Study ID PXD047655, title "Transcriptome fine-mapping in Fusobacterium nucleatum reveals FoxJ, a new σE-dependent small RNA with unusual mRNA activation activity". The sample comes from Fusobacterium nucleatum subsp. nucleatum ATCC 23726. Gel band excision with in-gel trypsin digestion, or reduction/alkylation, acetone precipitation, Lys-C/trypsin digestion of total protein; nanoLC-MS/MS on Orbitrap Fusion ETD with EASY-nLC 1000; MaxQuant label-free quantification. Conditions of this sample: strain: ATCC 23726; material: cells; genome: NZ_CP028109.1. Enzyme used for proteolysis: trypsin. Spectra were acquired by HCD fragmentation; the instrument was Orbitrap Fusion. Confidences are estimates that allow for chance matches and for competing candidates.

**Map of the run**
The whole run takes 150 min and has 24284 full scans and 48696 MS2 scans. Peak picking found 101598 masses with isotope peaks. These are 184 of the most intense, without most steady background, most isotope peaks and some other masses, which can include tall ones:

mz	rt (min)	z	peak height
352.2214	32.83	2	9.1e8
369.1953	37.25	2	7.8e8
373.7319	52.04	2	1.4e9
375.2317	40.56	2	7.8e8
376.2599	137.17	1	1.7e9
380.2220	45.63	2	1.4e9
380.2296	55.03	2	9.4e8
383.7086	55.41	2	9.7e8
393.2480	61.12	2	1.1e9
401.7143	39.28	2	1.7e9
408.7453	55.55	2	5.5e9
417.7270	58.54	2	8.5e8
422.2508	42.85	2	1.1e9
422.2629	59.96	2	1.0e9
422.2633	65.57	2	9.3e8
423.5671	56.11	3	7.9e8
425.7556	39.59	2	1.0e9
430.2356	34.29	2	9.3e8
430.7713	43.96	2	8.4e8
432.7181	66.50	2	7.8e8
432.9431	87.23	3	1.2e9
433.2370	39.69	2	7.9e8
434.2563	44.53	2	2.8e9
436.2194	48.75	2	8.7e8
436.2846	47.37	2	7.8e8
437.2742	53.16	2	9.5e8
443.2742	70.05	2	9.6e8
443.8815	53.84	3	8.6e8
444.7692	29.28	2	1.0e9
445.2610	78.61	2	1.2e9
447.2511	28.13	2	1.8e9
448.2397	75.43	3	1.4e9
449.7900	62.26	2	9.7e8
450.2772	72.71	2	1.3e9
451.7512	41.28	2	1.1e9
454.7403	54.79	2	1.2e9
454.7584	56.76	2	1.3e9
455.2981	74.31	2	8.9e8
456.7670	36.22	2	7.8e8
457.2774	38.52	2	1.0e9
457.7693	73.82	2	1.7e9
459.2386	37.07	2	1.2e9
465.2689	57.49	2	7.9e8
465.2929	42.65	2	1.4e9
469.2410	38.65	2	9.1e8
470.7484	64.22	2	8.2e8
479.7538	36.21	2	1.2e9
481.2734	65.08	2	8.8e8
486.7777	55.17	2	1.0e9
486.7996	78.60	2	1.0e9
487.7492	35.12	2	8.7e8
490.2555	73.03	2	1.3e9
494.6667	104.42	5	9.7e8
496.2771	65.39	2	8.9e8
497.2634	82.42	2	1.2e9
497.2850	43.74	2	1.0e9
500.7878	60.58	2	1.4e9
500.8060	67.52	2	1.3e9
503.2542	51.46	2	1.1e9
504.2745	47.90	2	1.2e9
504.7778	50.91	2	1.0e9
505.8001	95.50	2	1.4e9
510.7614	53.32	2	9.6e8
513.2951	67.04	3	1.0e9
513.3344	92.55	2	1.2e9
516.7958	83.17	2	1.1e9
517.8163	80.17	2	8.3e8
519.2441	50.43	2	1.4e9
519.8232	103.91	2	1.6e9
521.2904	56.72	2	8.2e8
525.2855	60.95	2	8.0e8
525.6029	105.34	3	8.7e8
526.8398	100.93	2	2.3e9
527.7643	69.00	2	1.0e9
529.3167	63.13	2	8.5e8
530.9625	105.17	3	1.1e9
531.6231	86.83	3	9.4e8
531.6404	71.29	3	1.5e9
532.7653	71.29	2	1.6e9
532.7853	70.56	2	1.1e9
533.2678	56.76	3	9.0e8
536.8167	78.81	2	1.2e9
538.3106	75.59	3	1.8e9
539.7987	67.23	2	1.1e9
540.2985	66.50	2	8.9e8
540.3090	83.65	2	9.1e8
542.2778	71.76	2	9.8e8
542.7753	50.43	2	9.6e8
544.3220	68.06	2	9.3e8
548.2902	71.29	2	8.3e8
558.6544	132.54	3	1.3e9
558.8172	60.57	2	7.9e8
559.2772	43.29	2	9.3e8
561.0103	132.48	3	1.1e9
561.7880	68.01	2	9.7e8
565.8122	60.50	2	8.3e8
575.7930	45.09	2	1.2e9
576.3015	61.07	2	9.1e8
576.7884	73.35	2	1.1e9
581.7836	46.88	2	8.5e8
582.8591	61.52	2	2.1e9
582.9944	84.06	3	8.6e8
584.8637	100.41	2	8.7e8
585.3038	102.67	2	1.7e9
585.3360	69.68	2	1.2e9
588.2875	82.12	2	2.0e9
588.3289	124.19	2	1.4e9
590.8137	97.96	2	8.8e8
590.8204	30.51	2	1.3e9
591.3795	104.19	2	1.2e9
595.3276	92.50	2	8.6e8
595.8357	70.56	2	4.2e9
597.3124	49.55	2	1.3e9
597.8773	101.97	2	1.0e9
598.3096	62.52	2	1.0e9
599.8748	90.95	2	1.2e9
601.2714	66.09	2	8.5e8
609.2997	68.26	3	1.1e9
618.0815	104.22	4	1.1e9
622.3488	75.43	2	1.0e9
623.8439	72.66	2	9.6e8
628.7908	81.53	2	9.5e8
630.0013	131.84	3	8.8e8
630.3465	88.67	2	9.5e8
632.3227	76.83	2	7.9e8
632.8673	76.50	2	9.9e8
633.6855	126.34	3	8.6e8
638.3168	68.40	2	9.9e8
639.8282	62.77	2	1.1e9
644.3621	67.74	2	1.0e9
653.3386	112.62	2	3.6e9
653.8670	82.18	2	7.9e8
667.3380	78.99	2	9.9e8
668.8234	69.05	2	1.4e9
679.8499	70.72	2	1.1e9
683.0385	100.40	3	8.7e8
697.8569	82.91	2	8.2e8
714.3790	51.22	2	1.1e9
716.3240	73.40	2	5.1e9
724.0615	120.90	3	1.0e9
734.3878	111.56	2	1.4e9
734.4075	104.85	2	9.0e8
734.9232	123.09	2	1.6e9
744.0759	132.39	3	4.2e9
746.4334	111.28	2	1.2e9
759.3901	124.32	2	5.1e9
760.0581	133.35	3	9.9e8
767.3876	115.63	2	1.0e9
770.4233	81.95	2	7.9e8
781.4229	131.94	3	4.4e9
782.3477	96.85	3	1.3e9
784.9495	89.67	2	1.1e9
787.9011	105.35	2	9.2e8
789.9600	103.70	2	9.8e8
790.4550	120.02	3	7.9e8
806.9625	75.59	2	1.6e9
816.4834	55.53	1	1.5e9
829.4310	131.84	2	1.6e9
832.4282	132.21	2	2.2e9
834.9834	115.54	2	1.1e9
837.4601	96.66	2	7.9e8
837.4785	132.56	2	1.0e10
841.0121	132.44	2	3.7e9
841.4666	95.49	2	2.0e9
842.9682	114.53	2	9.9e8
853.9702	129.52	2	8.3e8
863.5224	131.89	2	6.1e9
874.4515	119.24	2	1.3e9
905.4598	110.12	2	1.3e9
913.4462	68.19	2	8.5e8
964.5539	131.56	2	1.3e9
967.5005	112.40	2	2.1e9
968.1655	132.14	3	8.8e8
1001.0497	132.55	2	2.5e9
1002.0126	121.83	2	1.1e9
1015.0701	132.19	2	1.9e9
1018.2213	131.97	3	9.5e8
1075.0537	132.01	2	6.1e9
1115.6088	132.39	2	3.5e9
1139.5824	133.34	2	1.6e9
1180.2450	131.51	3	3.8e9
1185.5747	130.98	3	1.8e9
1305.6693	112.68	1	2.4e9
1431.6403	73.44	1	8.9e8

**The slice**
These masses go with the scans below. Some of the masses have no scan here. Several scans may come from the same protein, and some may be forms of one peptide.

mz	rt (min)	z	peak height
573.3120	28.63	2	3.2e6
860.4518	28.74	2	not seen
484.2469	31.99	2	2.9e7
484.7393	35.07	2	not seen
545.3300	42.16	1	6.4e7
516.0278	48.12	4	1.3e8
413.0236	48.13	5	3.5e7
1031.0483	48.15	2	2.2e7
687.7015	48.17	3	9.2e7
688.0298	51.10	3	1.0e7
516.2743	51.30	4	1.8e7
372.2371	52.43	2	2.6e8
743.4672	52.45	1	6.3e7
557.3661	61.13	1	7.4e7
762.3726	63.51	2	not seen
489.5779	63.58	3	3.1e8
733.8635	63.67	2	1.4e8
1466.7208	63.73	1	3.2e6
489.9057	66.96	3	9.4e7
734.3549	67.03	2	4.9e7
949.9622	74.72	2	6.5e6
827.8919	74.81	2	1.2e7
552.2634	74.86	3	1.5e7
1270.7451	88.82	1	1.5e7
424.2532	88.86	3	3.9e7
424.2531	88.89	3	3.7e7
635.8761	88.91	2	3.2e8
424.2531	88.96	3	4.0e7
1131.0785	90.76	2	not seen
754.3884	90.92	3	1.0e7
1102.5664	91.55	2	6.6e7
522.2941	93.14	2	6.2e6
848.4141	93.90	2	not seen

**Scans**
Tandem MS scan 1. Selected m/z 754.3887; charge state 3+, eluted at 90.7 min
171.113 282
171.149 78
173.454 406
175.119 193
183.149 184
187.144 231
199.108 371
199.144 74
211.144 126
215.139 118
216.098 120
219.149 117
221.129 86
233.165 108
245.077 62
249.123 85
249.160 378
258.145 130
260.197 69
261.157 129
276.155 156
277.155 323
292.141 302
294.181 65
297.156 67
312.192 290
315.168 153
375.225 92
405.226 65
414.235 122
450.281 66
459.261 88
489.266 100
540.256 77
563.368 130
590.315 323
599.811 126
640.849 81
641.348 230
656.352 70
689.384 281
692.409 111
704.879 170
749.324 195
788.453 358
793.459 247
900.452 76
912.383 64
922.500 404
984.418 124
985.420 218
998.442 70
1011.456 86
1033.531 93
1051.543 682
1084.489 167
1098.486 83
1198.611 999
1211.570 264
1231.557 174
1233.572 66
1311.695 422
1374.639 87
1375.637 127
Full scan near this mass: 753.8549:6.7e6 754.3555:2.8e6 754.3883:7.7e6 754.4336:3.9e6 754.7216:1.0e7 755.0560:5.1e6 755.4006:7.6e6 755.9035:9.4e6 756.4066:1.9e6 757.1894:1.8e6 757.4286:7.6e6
Fragment matches: 788.453 y7; 590.315 y5; 689.384 y6; 1211.570 b11; 187.144 a2; 276.155 y2; 258.145 y2-H2O; 1375.637 b12 13C; 215.139 b2; 489.266 y4; 375.225 y3; 1374.639 b12
Peptide call: LTFTPH(+57.02)IDGGDYVVVTNVEK
How sure: 15%
Could also be: ITFTPH(+57.02)IDGGDYVVVTNVEK [15%]
These differ only by I and L, which have the same mass.
From: Large ribosomal subunit protein uL13 (rplM, D5R9X0), if the peptide is right

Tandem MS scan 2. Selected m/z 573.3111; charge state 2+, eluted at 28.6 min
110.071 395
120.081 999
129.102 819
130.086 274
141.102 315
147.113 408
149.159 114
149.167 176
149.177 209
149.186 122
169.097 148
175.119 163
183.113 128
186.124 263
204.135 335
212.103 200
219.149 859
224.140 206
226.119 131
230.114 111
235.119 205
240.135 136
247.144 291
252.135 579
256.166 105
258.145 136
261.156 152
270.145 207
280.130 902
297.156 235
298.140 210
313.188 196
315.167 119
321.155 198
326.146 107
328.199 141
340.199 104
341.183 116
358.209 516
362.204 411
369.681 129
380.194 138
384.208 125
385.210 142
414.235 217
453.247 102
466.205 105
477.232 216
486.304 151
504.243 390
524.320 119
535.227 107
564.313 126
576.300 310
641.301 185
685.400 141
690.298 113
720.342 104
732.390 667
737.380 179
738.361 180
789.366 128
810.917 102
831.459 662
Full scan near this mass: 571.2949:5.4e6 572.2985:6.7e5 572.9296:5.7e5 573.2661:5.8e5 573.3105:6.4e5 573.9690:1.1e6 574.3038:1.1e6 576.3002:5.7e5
Fragment matches: 129.102 y1-H2O; 358.209 y3; 147.113 y1; 110.071 immonium H; 130.086 y1-NH3; 261.156 y2; 486.304 y4; 685.400 y6; 564.313 precursor-H2O(2+); 341.183 y3-NH3; 340.199 y3-H2O
Peptide call: HSHVAQKPNK
How sure: 80%
From: Large ribosomal subunit protein uL13 (rplM, D5R9X0), if the peptide is right

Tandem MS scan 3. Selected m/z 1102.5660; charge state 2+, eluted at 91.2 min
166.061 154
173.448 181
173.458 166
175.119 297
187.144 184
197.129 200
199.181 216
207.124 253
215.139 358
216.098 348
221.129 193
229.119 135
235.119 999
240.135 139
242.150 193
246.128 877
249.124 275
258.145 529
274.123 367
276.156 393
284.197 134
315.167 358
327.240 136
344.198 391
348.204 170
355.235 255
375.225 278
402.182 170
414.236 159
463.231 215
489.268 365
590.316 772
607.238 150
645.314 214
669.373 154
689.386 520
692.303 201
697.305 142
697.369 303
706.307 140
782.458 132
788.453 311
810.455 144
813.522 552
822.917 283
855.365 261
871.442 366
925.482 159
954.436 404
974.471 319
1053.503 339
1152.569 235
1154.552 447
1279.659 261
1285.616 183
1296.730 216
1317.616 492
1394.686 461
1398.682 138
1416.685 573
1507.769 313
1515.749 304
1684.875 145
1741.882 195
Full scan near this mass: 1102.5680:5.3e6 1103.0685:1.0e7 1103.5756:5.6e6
Fragment matches: 235.119 int(PH); 590.316 y5; 1416.685 b13; 258.145 y2-H2O; 689.386 y6; 1317.616 b12; 1394.686 y13; 1154.552 b11; 276.156 y2; 344.198 b3-H2O; 871.442 y16(2+); 489.268 y4; 215.139 b2; 315.167 int(VTN); 216.098 int(TN); 1507.769 y14; 788.453 y7; 1515.749 b14; 697.369 b6; 822.917 y15(2+); 375.225 y3; 249.124 int(TF); 1279.659 y12; 207.124 int(PH-CO); 463.231 int(PHID); 197.129 b2-H2O; 1741.882 y16; 221.129 int(TF-CO); 187.144 a2; 348.204 int(PHI); 414.236 int(VVTN); 925.482 b8; 669.373 a6; 810.455 b7; 1398.682 b13-H2O; 229.119 int(ID); 782.458 a7
Peptide call: LTFTPHIDGGDYVVVTNVEK
How sure: 50%
Could also be: ITFTPHIDGGDYVVVTNVEK [50%]
These differ only by I and L, which have the same mass.
From: Large ribosomal subunit protein uL13 (rplM, D5R9X0)

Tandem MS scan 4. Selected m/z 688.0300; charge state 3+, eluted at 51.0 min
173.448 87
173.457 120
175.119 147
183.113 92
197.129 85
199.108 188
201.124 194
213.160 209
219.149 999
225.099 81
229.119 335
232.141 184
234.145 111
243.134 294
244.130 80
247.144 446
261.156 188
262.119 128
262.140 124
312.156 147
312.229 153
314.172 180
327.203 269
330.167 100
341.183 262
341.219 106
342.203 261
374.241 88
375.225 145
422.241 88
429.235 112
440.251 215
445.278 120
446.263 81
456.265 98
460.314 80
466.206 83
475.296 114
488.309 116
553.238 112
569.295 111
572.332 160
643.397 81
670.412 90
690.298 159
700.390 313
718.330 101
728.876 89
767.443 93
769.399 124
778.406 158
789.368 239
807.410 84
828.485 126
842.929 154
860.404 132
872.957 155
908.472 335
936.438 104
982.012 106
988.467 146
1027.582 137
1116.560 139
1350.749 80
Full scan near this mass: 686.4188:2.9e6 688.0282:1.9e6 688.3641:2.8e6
Fragment matches: 219.149 a2; 247.144 b2; 908.472 y17(2+); 700.390 y6; 243.134 y2-H2O; 341.183 int(KPN(+0.98)); 342.203 y3-H2O; 440.251 int(PN(+0.98)KV); 872.957 y16(2+); 842.929 b16-H2O(2+); 1027.582 y9; 828.485 y7; 488.309 y4; 569.295 int(PN(+0.98)KVE); 982.012 y18(2+); 936.438 b9; 1350.749 y12
Peptide call: VFAGAEHSHVAQKPN(+0.98)KVEL
How sure: 98%
From: Large ribosomal subunit protein uL13 (rplM, D5R9X0)

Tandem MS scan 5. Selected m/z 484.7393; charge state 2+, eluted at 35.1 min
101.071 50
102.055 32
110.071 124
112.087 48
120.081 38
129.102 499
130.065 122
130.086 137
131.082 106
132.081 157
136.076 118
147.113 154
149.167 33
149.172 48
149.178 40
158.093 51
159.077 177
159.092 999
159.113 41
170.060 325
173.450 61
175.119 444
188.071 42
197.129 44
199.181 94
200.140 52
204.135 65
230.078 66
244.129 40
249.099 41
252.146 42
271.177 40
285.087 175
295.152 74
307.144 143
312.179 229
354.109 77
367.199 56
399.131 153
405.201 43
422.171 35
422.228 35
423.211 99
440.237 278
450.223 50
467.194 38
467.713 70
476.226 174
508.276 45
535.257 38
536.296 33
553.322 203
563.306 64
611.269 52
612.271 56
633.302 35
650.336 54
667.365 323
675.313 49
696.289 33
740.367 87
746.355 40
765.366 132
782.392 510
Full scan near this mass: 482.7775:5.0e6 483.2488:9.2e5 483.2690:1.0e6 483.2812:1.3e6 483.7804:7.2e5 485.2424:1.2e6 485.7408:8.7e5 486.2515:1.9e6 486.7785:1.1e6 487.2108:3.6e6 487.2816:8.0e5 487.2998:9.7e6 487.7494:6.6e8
Fragment matches: 159.092 immonium W; 782.392 y6; 175.119 y1; 667.365 y5; 440.237 y3; 312.179 y2; 553.322 y4; 285.087 b2-NH3; 476.226 precursor-NH3(2+); 399.131 b3-NH3; 765.366 y6-NH3; 110.071 immonium H; 423.211 y3-NH3; 295.152 y2-NH3; 230.078 int(N(+0.98)N); 650.336 y5-NH3; 158.093 y1-NH3; 101.071 immonium Q; 112.087 immonium R-NH3; 422.228 y3-H2O; 536.296 y4-NH3
Peptide call: WN(+0.98)NIQHR
How sure: 99%
From: Probable transcriptional regulatory protein FN1661 (FN1661, Q8RIE0)

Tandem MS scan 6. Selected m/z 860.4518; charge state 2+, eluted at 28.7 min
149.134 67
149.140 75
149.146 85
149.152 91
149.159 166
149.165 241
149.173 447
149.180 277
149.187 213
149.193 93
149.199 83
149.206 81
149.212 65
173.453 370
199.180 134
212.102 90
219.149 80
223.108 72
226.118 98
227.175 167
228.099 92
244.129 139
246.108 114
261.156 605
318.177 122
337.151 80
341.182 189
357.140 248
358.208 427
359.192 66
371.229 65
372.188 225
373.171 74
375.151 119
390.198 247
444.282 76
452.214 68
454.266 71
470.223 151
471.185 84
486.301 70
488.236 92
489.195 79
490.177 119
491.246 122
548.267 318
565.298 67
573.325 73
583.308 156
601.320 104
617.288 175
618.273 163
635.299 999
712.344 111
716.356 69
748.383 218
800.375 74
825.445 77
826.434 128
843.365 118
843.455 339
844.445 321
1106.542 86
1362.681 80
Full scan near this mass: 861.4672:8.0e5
Fragment matches: 261.156 y2; 358.208 y3; 341.182 y3-NH3; 244.129 y2-NH3; 318.177 b3; 712.344 b7; 1106.542 b11; 1362.681 b13; 219.149 a2; 486.301 y4
Peptide call: VFAGAEHSHVAQKPNK
How sure: 90%
From: Large ribosomal subunit protein uL13 (rplM, D5R9X0)

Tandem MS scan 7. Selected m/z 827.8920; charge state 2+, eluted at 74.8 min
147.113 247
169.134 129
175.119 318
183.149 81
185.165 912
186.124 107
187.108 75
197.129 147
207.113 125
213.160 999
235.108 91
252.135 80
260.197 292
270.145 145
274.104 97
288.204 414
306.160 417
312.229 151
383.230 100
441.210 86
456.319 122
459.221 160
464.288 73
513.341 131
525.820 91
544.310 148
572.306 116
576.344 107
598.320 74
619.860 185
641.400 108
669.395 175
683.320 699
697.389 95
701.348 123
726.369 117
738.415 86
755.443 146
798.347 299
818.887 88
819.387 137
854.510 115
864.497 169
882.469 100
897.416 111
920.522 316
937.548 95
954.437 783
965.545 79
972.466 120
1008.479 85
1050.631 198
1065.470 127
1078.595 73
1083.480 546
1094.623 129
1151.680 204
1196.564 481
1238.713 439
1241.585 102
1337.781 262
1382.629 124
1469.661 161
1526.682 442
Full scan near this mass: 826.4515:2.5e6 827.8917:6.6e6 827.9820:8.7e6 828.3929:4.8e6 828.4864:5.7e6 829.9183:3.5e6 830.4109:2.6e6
Fragment matches: 954.437 y8; 683.320 y5; 1083.480 y9; 1196.564 y10; 1526.682 y14; 306.160 y2; 175.119 y1; 798.347 y6; 1469.661 y13; 459.221 b5; 544.310 a6; 819.387 precursor-NH3(2+); 1065.470 y9-H2O; 1382.629 y12; 701.348 b7; 972.466 b10; 572.306 b6; 897.416 y7; 186.124 b2; 274.104 int(SGE); 818.887 precursor-H2O(2+); 441.210 b5-H2O
Peptide call: KGSGELEGVDFTEMR
How sure: 99%
From: Probable transcriptional regulatory protein FN1661 (FN1661, Q8RIE0)

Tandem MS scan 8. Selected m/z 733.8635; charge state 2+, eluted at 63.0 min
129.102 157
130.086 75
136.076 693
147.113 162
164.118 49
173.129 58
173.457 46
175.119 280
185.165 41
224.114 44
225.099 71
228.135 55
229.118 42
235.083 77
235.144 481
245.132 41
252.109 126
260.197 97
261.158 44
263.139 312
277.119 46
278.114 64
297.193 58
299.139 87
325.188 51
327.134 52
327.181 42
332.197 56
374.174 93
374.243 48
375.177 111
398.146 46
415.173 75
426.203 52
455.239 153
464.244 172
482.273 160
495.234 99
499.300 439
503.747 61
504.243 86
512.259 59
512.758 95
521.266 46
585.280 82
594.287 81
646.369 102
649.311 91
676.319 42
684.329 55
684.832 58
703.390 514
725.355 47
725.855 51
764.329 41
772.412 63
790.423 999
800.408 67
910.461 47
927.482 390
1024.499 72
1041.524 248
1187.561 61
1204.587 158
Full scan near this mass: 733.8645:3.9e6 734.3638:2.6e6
Fragment matches: 790.423 y8; 136.076 immonium Y; 703.390 y7; 235.144 a2; 499.300 y5; 927.482 y9; 263.139 b2; 175.119 y1; 1041.524 y10; 464.244 y9(2+); 482.273 y5-NH3; 1204.587 y11; 455.239 y9-H2O(2+); 252.109 int(NH); 646.369 y6; 512.758 y10-NH3(2+); 299.139 int(YY-CO); 594.287 y11-NH3(2+); 415.173 int(YNH); 1024.499 y10-NH3; 225.099 int(HS); 278.114 int(YN); 772.412 y8-H2O; 1187.561 y11-NH3; 512.259 y10-H2O(2+); 684.832 y12(2+) 13C; 684.329 y12(2+); 228.135 int(GGI); 426.203 b3; 327.134 int(YY); 325.188 int(PGGI); 725.855 precursor-NH3(2+) 13C; 910.461 y9-NH3; 725.355 precursor-NH3(2+); 521.266 y10(2+); 224.114 int(NH-CO); 245.132 b2-H2O
Peptide call: VYYNHSGFPGGIR
How sure: 99%
From: Large ribosomal subunit protein uL13 (rplM, D5R9X0)

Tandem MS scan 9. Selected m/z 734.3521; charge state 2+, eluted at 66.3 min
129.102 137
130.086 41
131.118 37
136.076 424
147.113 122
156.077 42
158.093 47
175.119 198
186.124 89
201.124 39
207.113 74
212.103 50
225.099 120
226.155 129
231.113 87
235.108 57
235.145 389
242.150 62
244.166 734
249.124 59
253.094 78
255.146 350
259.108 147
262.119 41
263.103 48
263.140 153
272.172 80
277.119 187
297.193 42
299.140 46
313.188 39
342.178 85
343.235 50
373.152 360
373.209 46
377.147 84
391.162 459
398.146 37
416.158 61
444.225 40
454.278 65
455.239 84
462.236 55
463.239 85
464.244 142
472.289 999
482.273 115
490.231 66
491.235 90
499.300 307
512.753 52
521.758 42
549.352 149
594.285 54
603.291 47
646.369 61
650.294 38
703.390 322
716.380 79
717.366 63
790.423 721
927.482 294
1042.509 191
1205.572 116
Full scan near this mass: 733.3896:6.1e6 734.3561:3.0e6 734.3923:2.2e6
Against scan 8, this peptide measures about 0.98 Da heavier. Shared peaks include that scan's b2, y1, y5, y6, y7, y8, y9 and y9(2+). Shifted by that mass, divided by the ion's charge: that scan's y10 to 1042.509, y10(2+) to 521.758, y11 to 1205.572.
Fragment matches: 790.423 y8; 136.076 immonium Y; 235.145 a2; 703.390 y7; 499.300 y5; 927.482 y9; 175.119 y1; 1042.509 y10; 263.140 b2; 464.244 y9(2+); 1205.572 y11; 482.273 y5-NH3; 455.239 y9-H2O(2+); 416.158 int(YN(+0.98)H); 646.369 y6; 594.285 y11-H2O(2+); 512.753 y10-H2O(2+); 212.103 int(PGG); 158.093 y1-NH3; 603.291 y11(2+); 521.758 y10(2+)
Peptide call: VYYN(+0.98)HSGFPGGIR
How sure: 99%
From: Large ribosomal subunit protein uL13 (rplM, D5R9X0)

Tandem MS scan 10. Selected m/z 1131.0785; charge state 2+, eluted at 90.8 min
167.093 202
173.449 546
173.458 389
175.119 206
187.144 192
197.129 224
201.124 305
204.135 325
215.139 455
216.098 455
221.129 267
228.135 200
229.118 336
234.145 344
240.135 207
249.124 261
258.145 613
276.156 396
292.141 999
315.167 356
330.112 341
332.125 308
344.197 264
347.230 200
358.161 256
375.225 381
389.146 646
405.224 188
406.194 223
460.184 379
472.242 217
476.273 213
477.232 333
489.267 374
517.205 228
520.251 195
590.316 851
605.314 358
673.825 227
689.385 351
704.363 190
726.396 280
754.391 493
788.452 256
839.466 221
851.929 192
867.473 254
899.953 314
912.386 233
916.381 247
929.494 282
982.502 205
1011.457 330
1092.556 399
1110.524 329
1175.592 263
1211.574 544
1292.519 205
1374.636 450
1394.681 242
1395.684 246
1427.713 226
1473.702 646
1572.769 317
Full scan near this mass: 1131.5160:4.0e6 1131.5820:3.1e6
Fragment matches: 590.316 y5; 1473.702 b13; 258.145 y2-H2O; 1211.574 b11; 754.391 b6; 215.139 b2; 1374.636 b12; 276.156 y2; 375.225 y3; 489.267 y4; 315.167 int(VTN); 689.385 y6; 477.232 int(DYVV); 1572.769 b14; 899.953 y16(2+); 726.396 a6; 344.197 b3-H2O; 788.452 y7; 867.473 b7; 1395.684 y13 13C; 1394.681 y13; 197.129 b2-H2O; 472.242 y4-NH3; 982.502 b8; 520.251 int(PH(+57.02)ID); 187.144 a2; 405.224 int(PH(+57.02)I)
Peptide call: LTFTPH(+57.02)IDGGDYVVVTNVEK
How sure: 35%
Could also be: ITFTPH(+57.02)IDGGDYVVVTNVEK [35%]
These differ only by I and L, which have the same mass.
From: Large ribosomal subunit protein uL13 (rplM, D5R9X0), if the peptide is right

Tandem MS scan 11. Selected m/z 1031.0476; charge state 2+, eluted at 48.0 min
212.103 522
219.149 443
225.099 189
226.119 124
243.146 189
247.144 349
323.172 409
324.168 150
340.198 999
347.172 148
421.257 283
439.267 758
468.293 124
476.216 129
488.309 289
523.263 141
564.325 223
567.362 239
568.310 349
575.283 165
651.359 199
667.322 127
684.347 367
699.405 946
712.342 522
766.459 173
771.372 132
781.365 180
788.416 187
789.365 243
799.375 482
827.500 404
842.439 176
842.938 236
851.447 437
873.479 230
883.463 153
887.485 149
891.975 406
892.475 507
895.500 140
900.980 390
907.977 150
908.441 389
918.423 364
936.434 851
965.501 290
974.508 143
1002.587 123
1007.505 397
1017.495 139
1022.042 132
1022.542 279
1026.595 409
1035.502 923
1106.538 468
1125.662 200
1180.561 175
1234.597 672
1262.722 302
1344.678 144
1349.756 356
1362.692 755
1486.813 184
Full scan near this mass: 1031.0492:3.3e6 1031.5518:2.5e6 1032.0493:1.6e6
Compared with scan 4, this peptide measures about 0.99 Da lighter. Shared peaks include that scan's b2, b9 and y4. Shifted by that mass, divided by the ion's charge: scan 4's y6 to 699.405, y7 to 827.500, y9 to 1026.595, y12 to 1349.756, y17(2+) to 907.977.
Fragment matches: 340.198 int(KPN); 699.405 y6; 1035.502 b10; 936.434 b9; 439.267 int(PNKV); 1362.692 b13; 1234.597 b12; 212.103 int(PN); 712.342 b7; 892.475 b17-NH3(2+); 799.375 b8; 1106.538 b11; 219.149 a2; 851.447 b16(2+); 1026.595 y9; 891.975 b17-H2O(2+); 827.500 y7; 1007.505 a10; 900.980 b17(2+); 908.441 a9; 684.347 a7; 918.423 b9-H2O; 1349.756 y12; 247.144 b2; 568.310 int(PNKVE); 1262.722 y11; 965.501 b18(2+); 488.309 y4; 1022.542 precursor-NH3(2+); 842.938 b16-NH3(2+); 1125.662 y10; 225.099 int(HS); 243.146 int(NK); 1486.813 y13; 781.365 b8-H2O; 842.439 b16-H2O(2+); 575.283 b6; 324.168 int(SHV); 907.977 y17(2+); 347.172 int(FAGA); 1344.678 b13-H2O; 1017.495 b10-H2O; 1022.042 precursor-H2O(2+); 468.293 int(KPNK)
Peptide call: VFAGAEHSHVAQKPNKVEL
How sure: 99%
From: Large ribosomal subunit protein uL13 (rplM, D5R9X0)

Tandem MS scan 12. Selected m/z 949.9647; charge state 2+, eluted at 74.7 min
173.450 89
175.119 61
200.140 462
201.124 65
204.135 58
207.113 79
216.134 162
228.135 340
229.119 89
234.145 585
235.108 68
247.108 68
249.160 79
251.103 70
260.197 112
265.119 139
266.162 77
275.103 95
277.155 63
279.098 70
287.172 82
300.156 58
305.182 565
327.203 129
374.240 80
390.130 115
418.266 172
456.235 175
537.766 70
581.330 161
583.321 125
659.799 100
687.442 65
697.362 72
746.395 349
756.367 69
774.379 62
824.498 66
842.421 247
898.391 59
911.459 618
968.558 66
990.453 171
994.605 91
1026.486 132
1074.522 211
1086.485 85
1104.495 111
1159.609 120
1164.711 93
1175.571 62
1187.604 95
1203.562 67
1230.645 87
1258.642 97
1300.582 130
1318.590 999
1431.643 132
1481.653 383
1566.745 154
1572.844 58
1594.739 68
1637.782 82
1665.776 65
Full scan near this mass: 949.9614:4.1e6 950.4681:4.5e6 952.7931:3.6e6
Fragment matches: 1318.590 b11; 234.145 y2; 305.182 y3; 1481.653 b12; 746.395 y13(2+); 418.266 y4; 990.453 b8; 216.134 y2-H2O; 581.330 y5; 1566.745 a13; 265.119 a2; 1300.582 b11-H2O; 583.321 int(PLRTD); 390.130 b3-H2O; 1104.495 b9; 659.799 b11(2+); 275.103 b2-H2O; 1086.485 b9-H2O; 1637.782 a14; 287.172 y3-H2O; 249.160 int(YI-CO); 697.362 int(PLRTDN); 279.098 int(YD); 251.103 int(YD-CO); 756.367 b6-H2O; 1594.739 b13; 1203.562 b10; 1665.776 b14; 277.155 int(YI); 1175.571 a10; 774.379 b6
Peptide call: EYDPLRTDNVDYIASK
How sure: 99%
From: Acyltransferase (HMPREF0397_1841, D5RF56)

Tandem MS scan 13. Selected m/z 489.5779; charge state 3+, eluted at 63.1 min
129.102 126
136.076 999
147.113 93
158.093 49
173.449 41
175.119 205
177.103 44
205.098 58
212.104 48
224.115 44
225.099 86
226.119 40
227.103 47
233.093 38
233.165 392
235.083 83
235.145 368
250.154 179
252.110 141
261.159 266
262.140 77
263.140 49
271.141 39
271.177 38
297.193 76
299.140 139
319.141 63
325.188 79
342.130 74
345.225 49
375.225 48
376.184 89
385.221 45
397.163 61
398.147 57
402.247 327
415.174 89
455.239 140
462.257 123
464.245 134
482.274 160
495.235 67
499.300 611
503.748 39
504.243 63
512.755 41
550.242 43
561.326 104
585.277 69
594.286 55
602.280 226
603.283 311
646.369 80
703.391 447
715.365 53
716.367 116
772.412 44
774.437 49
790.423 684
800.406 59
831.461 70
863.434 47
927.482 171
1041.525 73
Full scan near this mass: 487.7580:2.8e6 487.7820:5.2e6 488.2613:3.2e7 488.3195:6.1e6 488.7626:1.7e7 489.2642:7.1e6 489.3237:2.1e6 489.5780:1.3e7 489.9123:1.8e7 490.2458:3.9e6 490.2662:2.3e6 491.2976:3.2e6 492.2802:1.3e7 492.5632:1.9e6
The same neutral mass as scan 8, at another charge and at about the same time. Shared peaks include scan 8's y1, y5, y6, y7, y8, y9, y9(2+) and y10.
Fragment matches: 136.076 immonium Y; 790.423 y8; 499.300 y5; 703.391 y7; 235.145 a2; 402.247 y4; 175.119 y1; 250.154 y5(2+); 927.482 y9; 482.274 y5-NH3; 252.110 int(NH); 455.239 y9-H2O(2+); 464.245 y9(2+); 415.174 int(YNH); 225.099 int(HS); 646.369 y6; 325.188 int(PGGI); 1041.525 y10; 205.098 int(GF); 594.286 y11-NH3(2+); 158.093 y1-NH3; 263.140 b2; 345.225 y3; 212.104 int(PGG); 385.221 y4-NH3; 772.412 y8-H2O; 224.115 int(NH-CO); 177.103 int(GF-CO); 512.755 y10-NH3(2+); 271.177 y2-NH3
Peptide call: VYYNHSGFPGGIR
How sure: 99%
From: Large ribosomal subunit protein uL13 (rplM, D5R9X0)

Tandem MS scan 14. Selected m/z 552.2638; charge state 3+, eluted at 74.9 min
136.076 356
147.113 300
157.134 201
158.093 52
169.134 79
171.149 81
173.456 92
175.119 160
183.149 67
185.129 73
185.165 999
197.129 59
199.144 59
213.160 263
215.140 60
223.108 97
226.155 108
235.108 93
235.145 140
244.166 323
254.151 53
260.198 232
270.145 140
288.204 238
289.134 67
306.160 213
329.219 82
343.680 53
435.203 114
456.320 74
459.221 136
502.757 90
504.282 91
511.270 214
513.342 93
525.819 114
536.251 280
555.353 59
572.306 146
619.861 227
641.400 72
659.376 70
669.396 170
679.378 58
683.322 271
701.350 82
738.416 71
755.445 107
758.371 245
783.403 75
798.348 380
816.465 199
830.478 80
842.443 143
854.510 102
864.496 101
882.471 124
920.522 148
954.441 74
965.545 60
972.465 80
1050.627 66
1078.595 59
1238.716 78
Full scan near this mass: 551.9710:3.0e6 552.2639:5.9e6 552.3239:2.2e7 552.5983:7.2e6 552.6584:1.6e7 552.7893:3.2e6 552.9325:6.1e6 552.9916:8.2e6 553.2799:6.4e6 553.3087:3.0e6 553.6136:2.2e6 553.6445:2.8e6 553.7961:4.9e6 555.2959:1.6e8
Same neutral mass as scan 7, at another charge and at about the same time. Recurring here: that scan's b6, b7, b10, y1, y2, y5, y6 and y8.
Fragment matches: 798.348 y6; 536.251 y4; 683.322 y5; 758.371 b8; 306.160 y2; 175.119 y1; 572.306 b6; 459.221 b5; 435.203 y3; 701.350 b7; 972.465 b10; 954.441 y8; 289.134 y2-NH3; 158.093 y1-NH3
Peptide call: KGSGELEGVDFTEMR
How sure: 99%
From: Probable transcriptional regulatory protein FN1661 (FN1661, Q8RIE0)

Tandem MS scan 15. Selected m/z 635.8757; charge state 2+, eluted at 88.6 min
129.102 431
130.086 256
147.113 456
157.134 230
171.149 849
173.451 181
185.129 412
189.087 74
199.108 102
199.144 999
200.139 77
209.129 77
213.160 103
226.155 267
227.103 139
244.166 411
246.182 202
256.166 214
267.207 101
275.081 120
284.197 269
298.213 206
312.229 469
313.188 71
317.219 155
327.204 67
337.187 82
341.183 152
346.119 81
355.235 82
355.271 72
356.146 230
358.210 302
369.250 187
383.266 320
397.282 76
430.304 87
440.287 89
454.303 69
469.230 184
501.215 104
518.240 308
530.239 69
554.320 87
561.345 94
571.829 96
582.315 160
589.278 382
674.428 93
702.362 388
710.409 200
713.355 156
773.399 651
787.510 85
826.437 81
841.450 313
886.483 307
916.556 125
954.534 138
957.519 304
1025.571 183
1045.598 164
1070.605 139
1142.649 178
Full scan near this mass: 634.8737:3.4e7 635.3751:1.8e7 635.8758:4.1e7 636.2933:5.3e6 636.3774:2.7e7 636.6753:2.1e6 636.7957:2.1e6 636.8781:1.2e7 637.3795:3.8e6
Fragment matches: 147.113 y1; 129.102 y1-H2O; 841.450 b7; 284.197 int(LAV); 226.155 b2; 130.086 y1-NH3; 356.146 int(PEE); 246.182 y2; 710.409 b6; 469.230 int(PEEL); 1025.571 b9; 1142.649 y10; 1045.598 y9; 582.315 int(PEELL); 713.355 int(PEELLM); 317.219 y3; 954.534 b8; 916.556 y8; 571.829 y10(2+); 561.345 y5; 674.428 y6; 430.304 y4; 787.510 y7; 337.187 b3-H2O; 209.129 b2-NH3; 327.204 a3
Peptide call: KPEELLMLAVK
How sure: 99%
From: Large ribosomal subunit protein uL13 (rplM, D5R9X0)
Another precursor seems to contribute: VVIAIALAC(+57.02)NPK (2+, m/z 634.87): 199.144 b2; 244.166 y2; 312.229 b3; 358.210 y3; 383.266 b4; 518.240 y4; 589.278 y5; 702.362 y6; 773.399 y7; 886.483 y8; 957.519 y9; 1070.605 y10

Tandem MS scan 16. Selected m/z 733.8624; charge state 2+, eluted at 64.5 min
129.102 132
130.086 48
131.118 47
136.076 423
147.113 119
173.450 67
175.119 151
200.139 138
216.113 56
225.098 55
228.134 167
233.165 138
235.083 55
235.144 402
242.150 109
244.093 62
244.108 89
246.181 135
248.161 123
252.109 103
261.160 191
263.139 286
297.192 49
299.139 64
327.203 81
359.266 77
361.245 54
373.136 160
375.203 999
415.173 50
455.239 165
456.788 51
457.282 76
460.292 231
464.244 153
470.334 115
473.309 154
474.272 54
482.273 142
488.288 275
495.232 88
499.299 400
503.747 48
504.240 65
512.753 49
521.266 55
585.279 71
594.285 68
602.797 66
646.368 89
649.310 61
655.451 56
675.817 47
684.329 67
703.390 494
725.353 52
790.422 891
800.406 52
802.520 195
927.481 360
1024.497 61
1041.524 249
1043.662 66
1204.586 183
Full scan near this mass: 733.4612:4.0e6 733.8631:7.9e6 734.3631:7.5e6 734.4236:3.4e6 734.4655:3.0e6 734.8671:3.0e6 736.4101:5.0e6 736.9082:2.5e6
Same neutral mass as scan 13, at another charge. Recurring here: that scan's y1, y5, y6, y7, y8, y9, y9(2+) and y10.
Fragment matches: 790.422 y8; 703.390 y7; 136.076 immonium Y; 235.144 a2; 499.299 y5; 927.481 y9; 263.139 b2; 1041.524 y10; 1204.586 y11; 228.134 int(GGI); 455.239 y9-H2O(2+); 464.244 y9(2+); 175.119 y1; 482.273 y5-NH3; 252.109 int(NH); 646.368 y6; 594.285 y11-NH3(2+); 684.329 y12(2+); 602.797 y11(2+); 1024.497 y10-NH3; 521.266 y10(2+); 225.098 int(HS); 725.353 precursor-NH3(2+); 415.173 int(YNH); 512.753 y10-NH3(2+); 675.817 y12-NH3(2+)
Peptide call: VYYNHSGFPGGIR
How sure: 99%
From: Large ribosomal subunit protein uL13 (rplM, D5R9X0)

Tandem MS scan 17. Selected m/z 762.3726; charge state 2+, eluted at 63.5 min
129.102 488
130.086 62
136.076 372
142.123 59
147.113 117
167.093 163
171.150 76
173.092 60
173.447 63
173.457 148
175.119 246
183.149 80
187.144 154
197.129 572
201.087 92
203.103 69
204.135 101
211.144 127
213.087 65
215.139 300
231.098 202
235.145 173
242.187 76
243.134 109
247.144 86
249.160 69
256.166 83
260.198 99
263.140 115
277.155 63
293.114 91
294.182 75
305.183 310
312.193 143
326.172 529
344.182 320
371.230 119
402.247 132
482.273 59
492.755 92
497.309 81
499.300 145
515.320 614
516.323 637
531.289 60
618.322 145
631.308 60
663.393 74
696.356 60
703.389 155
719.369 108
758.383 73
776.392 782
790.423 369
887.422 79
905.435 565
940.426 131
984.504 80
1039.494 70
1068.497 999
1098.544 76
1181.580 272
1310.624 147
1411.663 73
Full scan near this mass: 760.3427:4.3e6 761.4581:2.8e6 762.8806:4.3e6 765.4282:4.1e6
Against scan 8, this peptide measures about 57.02 Da heavier. Shared peaks include scan 8's b2, y1, y5, y7 and y8. Moved by the same mass, divided by the ion's charge: scan 8's y9 to 984.504, y9(2+) to 492.755, y10 to 1098.544.
Fragment matches: 136.076 immonium Y; 790.423 y8; 175.119 y1; 235.145 a2; 703.389 y7; 499.300 y5; 402.247 y4; 263.140 b2; 492.755 y9(2+); 984.504 y9; 1098.544 y10; 631.308 y11(2+); 482.273 y5-NH3
Peptide call: VYYNH(+57.02)SGFPGGIR
How sure: 90%
From: Large ribosomal subunit protein uL13 (rplM, D5R9X0)

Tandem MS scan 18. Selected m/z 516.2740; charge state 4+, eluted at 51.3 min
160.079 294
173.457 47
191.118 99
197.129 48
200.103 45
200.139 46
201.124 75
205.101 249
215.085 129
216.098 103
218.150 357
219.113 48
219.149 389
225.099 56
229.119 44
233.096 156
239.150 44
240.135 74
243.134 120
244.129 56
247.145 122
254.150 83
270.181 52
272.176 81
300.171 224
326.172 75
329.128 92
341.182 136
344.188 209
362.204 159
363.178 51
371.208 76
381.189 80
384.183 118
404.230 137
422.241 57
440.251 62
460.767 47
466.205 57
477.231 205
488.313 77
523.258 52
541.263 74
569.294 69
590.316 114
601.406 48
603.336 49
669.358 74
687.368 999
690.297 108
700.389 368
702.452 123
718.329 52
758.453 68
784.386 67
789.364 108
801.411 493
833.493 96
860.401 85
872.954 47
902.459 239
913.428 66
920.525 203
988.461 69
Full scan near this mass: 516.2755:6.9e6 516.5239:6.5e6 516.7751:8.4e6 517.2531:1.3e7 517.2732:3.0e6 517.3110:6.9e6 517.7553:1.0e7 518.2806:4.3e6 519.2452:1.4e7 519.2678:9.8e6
Same neutral mass as scan 4, at another charge and at about the same time. Shared peaks include that scan's b2, y4, y6 and y16(2+).
Fragment matches: 219.149 a2; 700.389 y6; 300.171 b3-H2O; 247.145 b2; 243.134 y2-H2O; 488.313 y4; 603.336 y5; 872.954 y16(2+)
Peptide call: VFAGAEHSHVAQKPN(+0.98)KVEL
How sure: 90%
From: Large ribosomal subunit protein uL13 (rplM, D5R9X0)

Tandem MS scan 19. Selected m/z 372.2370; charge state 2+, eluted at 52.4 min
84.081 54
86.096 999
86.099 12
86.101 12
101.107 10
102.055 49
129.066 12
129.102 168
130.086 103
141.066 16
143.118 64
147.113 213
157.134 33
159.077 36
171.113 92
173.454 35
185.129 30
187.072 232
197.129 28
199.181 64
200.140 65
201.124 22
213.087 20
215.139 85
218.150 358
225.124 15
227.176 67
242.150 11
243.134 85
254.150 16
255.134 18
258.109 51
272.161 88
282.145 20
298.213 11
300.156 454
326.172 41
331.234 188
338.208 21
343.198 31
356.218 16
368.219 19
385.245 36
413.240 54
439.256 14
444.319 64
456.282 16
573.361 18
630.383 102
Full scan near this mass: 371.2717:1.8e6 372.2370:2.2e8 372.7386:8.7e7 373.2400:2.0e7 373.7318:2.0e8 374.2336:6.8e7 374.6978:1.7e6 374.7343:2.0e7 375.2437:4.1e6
Fragment matches: 86.096 immonium L/I; 300.156 b3; 218.150 y2; 187.072 int(GE); 147.113 y1; 331.234 y3; 129.102 y1-H2O; 130.086 y1-NH3; 630.383 y6; 171.113 b2; 272.161 a3; 243.134 int(EI); 215.139 int(EI-CO); 227.176 int(IL); 200.140 y2-H2O; 444.319 y4; 143.118 a2; 199.181 int(IL-CO); 84.081 immonium K-NH3; 413.240 b4; 102.055 immonium E; 159.077 int(GE-CO); 385.245 a4; 157.134 int(LA-CO); 185.129 int(LA); 201.124 y2-NH3; 338.208 int(EIL-H2O); 282.145 b3-H2O; 573.361 y5; 356.218 int(EIL); 225.124 int(EI-H2O); 298.213 int(ILA); 101.107 immonium K
Peptide call: LGEILAK
How sure: 99%
From: Large ribosomal subunit protein uL13 (rplM, D5R9X0)

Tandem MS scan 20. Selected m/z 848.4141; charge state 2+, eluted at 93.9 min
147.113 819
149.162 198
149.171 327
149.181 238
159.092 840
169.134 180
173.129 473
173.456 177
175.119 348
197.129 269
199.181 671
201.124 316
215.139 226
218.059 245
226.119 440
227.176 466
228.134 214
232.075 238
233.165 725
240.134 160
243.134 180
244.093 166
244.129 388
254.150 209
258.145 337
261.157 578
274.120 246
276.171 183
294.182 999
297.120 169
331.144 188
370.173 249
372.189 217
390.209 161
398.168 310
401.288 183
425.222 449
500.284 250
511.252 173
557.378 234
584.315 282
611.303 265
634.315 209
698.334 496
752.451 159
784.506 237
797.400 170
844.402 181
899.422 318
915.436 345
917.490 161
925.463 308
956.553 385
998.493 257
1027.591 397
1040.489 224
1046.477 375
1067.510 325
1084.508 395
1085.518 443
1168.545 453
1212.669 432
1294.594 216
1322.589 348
Fragment matches: 294.182 y2; 159.092 immonium W; 147.113 y1; 698.334 y5; 1168.545 y11; 425.222 y3; 1085.518 b12; 226.119 b2-H2O; 244.129 b2; 258.145 int(AVS); 1067.510 b12-H2O; 899.422 b10; 398.168 b4-NH3; 925.463 y8; 611.303 y4; 998.493 b11; 1040.489 y9; 228.134 int(GAV); 276.171 y2-H2O; 511.252 b5-NH3; 797.400 y6; 244.093 int(GAD); 240.134 int(AVS-H2O)
Peptide call: KDGNLGADGAVSWMFK
How sure: 99%
From: Probable transcriptional regulatory protein FN1661 (FN1661, Q8RIE0)

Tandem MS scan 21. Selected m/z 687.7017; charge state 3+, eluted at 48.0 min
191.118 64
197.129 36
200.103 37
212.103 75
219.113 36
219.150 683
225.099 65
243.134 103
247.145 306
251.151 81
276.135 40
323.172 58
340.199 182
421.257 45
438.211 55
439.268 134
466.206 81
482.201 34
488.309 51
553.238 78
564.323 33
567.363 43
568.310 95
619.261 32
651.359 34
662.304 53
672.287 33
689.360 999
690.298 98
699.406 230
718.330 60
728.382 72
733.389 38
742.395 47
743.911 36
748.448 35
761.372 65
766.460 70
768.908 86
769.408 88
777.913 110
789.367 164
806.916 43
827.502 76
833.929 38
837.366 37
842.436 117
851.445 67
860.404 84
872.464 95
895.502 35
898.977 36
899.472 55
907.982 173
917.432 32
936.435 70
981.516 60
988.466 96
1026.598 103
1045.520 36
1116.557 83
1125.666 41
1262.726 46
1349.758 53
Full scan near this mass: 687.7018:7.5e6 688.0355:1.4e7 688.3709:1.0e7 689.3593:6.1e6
Same neutral mass as scan 11, in a different charge state and at about the same time. The peaks in common include scan 11's y4, y6, y7, y9, y10, y11, y12 and y17(2+).
Fragment matches: 219.150 a2; 247.145 b2; 699.406 y6; 340.199 int(KPN); 907.982 y17(2+); 439.268 int(PNKV); 842.436 b16-H2O(2+); 243.134 y2-H2O; 1026.598 y9; 568.310 int(PNKVE); 872.464 y16(2+); 827.502 y7; 936.435 b9; 851.445 b16(2+); 981.516 y18(2+); 899.472 y17-NH3(2+); 1349.758 y12; 488.309 y4; 1262.726 y11; 1125.666 y10; 276.135 int(FAG); 200.103 int(AGA); 743.911 y13(2+); 898.977 y17-H2O(2+)
Peptide call: VFAGAEHSHVAQKPNKVEL
How sure: 99%
From: Large ribosomal subunit protein uL13 (rplM, D5R9X0)

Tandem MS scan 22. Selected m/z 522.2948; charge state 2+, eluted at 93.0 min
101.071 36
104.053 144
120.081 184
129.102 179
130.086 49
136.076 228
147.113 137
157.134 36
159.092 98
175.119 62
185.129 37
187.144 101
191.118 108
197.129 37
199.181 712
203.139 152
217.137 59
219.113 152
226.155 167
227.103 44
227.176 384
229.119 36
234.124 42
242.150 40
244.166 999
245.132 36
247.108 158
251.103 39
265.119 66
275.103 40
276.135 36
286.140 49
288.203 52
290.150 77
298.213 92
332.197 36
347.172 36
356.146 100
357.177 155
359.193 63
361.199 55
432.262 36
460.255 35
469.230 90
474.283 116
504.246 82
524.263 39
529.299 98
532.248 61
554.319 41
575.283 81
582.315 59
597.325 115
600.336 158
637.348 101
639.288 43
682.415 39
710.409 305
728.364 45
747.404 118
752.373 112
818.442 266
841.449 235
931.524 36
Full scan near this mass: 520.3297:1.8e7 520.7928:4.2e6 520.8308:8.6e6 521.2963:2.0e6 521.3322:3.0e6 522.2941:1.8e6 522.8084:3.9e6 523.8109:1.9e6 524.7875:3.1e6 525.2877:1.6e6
Relative to scan 15, the neutral mass is about 227.16 Da lighter. Recurring here: scan 15's b2, b6 and b7. Moved by the same mass: that scan's y4 to 203.139 (y2 here), y9 to 818.442 (y7 here).
Fragment matches: 710.409 b6; 818.442 y7; 841.449 b7; 226.155 b2; 203.139 y2; 104.053 immonium M; 597.325 b5; 682.415 a6; 185.129 y2-H2O
Peptide call: KPEELLMLA
How sure: 95%
From: Large ribosomal subunit protein uL13 (rplM, D5R9X0)

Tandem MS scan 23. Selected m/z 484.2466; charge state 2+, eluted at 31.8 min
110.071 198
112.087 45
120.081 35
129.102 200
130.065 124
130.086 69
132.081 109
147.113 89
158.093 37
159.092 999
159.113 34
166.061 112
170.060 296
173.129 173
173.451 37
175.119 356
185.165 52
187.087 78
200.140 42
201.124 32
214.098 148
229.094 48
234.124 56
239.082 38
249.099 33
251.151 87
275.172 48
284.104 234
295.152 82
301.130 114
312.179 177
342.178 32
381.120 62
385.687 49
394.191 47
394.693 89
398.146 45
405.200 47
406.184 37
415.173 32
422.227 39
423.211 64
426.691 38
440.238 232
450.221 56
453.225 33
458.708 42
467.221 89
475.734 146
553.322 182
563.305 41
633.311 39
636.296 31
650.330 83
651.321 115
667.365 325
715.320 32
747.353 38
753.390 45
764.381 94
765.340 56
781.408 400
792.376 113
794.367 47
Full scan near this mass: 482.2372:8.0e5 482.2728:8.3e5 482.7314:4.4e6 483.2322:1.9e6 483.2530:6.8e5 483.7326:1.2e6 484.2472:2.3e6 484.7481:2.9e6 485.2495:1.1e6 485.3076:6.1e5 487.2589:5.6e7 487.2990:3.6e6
Compared with scan 5, this peptide measures about 0.99 Da lighter. Recurring here: that scan's y1, y2, y3, y4 and y5. Moved by the same mass: that scan's y6 to 781.408.
Fragment matches: 159.092 immonium W; 781.408 y6; 175.119 y1; 667.365 y5; 284.104 b2-NH3; 440.238 y3; 110.071 immonium H; 553.322 y4; 312.179 y2; 475.734 precursor-NH3(2+); 301.130 b2; 764.381 y6-NH3; 295.152 y2-NH3; 423.211 y3-NH3; 229.094 int(NN); 112.087 immonium R-NH3; 398.146 b3-NH3; 422.227 y3-H2O; 158.093 y1-NH3; 415.173 b3; 342.178 int(NNI)
Peptide call: WNNIQHR
How sure: 99%
From: Probable transcriptional regulatory protein FN1661 (FN1661, Q8RIE0)

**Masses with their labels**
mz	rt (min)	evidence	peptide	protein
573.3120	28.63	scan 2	HSHVAQKPNK (uncertain)	rplM, if the peptide is right
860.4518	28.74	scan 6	VFAGAEHSHVAQKPNK	rplM
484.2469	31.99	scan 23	WNNIQHR	FN1661
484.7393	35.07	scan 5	WN(+0.98)NIQHR	FN1661
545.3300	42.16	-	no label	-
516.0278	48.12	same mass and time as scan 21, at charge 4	VFAGAEHSHVAQKPNKVEL	rplM
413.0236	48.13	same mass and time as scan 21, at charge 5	VFAGAEHSHVAQKPNKVEL	rplM
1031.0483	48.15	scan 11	VFAGAEHSHVAQKPNKVEL	rplM
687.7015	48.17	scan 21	VFAGAEHSHVAQKPNKVEL	rplM
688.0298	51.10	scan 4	VFAGAEHSHVAQKPN(+0.98)KVEL	rplM
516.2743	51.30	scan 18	VFAGAEHSHVAQKPN(+0.98)KVEL	rplM
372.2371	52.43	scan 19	LGEILAK	rplM
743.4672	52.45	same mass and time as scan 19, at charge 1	LGEILAK	rplM
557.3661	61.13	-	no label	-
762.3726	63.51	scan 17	VYYNH(+57.02)SGFPGGIR	rplM
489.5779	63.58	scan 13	VYYNHSGFPGGIR	rplM
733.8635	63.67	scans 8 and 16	VYYNHSGFPGGIR	rplM
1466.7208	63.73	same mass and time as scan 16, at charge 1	VYYNHSGFPGGIR	rplM
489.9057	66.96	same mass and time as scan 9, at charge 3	VYYN(+0.98)HSGFPGGIR	rplM
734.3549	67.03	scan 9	VYYN(+0.98)HSGFPGGIR	rplM
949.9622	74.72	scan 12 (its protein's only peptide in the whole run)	EYDPLRTDNVDYIASK	Acyltransferase (D5RF56) (rests on one peptide)
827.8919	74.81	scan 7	KGSGELEGVDFTEMR	FN1661
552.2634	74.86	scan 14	KGSGELEGVDFTEMR	FN1661
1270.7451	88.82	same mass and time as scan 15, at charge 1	KPEELLMLAVK	rplM
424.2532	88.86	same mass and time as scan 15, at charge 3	KPEELLMLAVK	rplM
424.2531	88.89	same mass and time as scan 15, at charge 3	KPEELLMLAVK	rplM
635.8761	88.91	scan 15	KPEELLMLAVK	rplM
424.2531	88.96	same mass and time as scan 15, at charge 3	KPEELLMLAVK	rplM
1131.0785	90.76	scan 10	LTFTPH(+57.02)IDGGDYVVVTNVEK (only a guess)	rplM, if the peptide is right
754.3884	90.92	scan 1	LTFTPH(+57.02)IDGGDYVVVTNVEK (only a guess)	rplM, if the peptide is right
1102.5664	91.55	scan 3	LTFTPHIDGGDYVVVTNVEK (I or L uncertain)	rplM
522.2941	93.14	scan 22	KPEELLMLA	rplM
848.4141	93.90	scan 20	KDGNLGADGAVSWMFK	FN1661

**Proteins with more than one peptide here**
- Scans 3, 4, 6, 8, 9, 11, 13, 15, 16, 17, 18, 19, 21 and 22: 7 peptides of Large ribosomal subunit protein uL13 (rplM, D5R9X0). These scans cover residues 44-63, 75-87, 91-108 and 126-144 of its 144 residues. Scans 1, 2 and 10 may belong here too.
- Scans 5, 7, 14, 20 and 23: 3 peptides of Probable transcriptional regulatory protein FN1661 (FN1661, Q8RIE0). These scans cover residues 7-13, 72-86 and 120-135 of its 249 residues.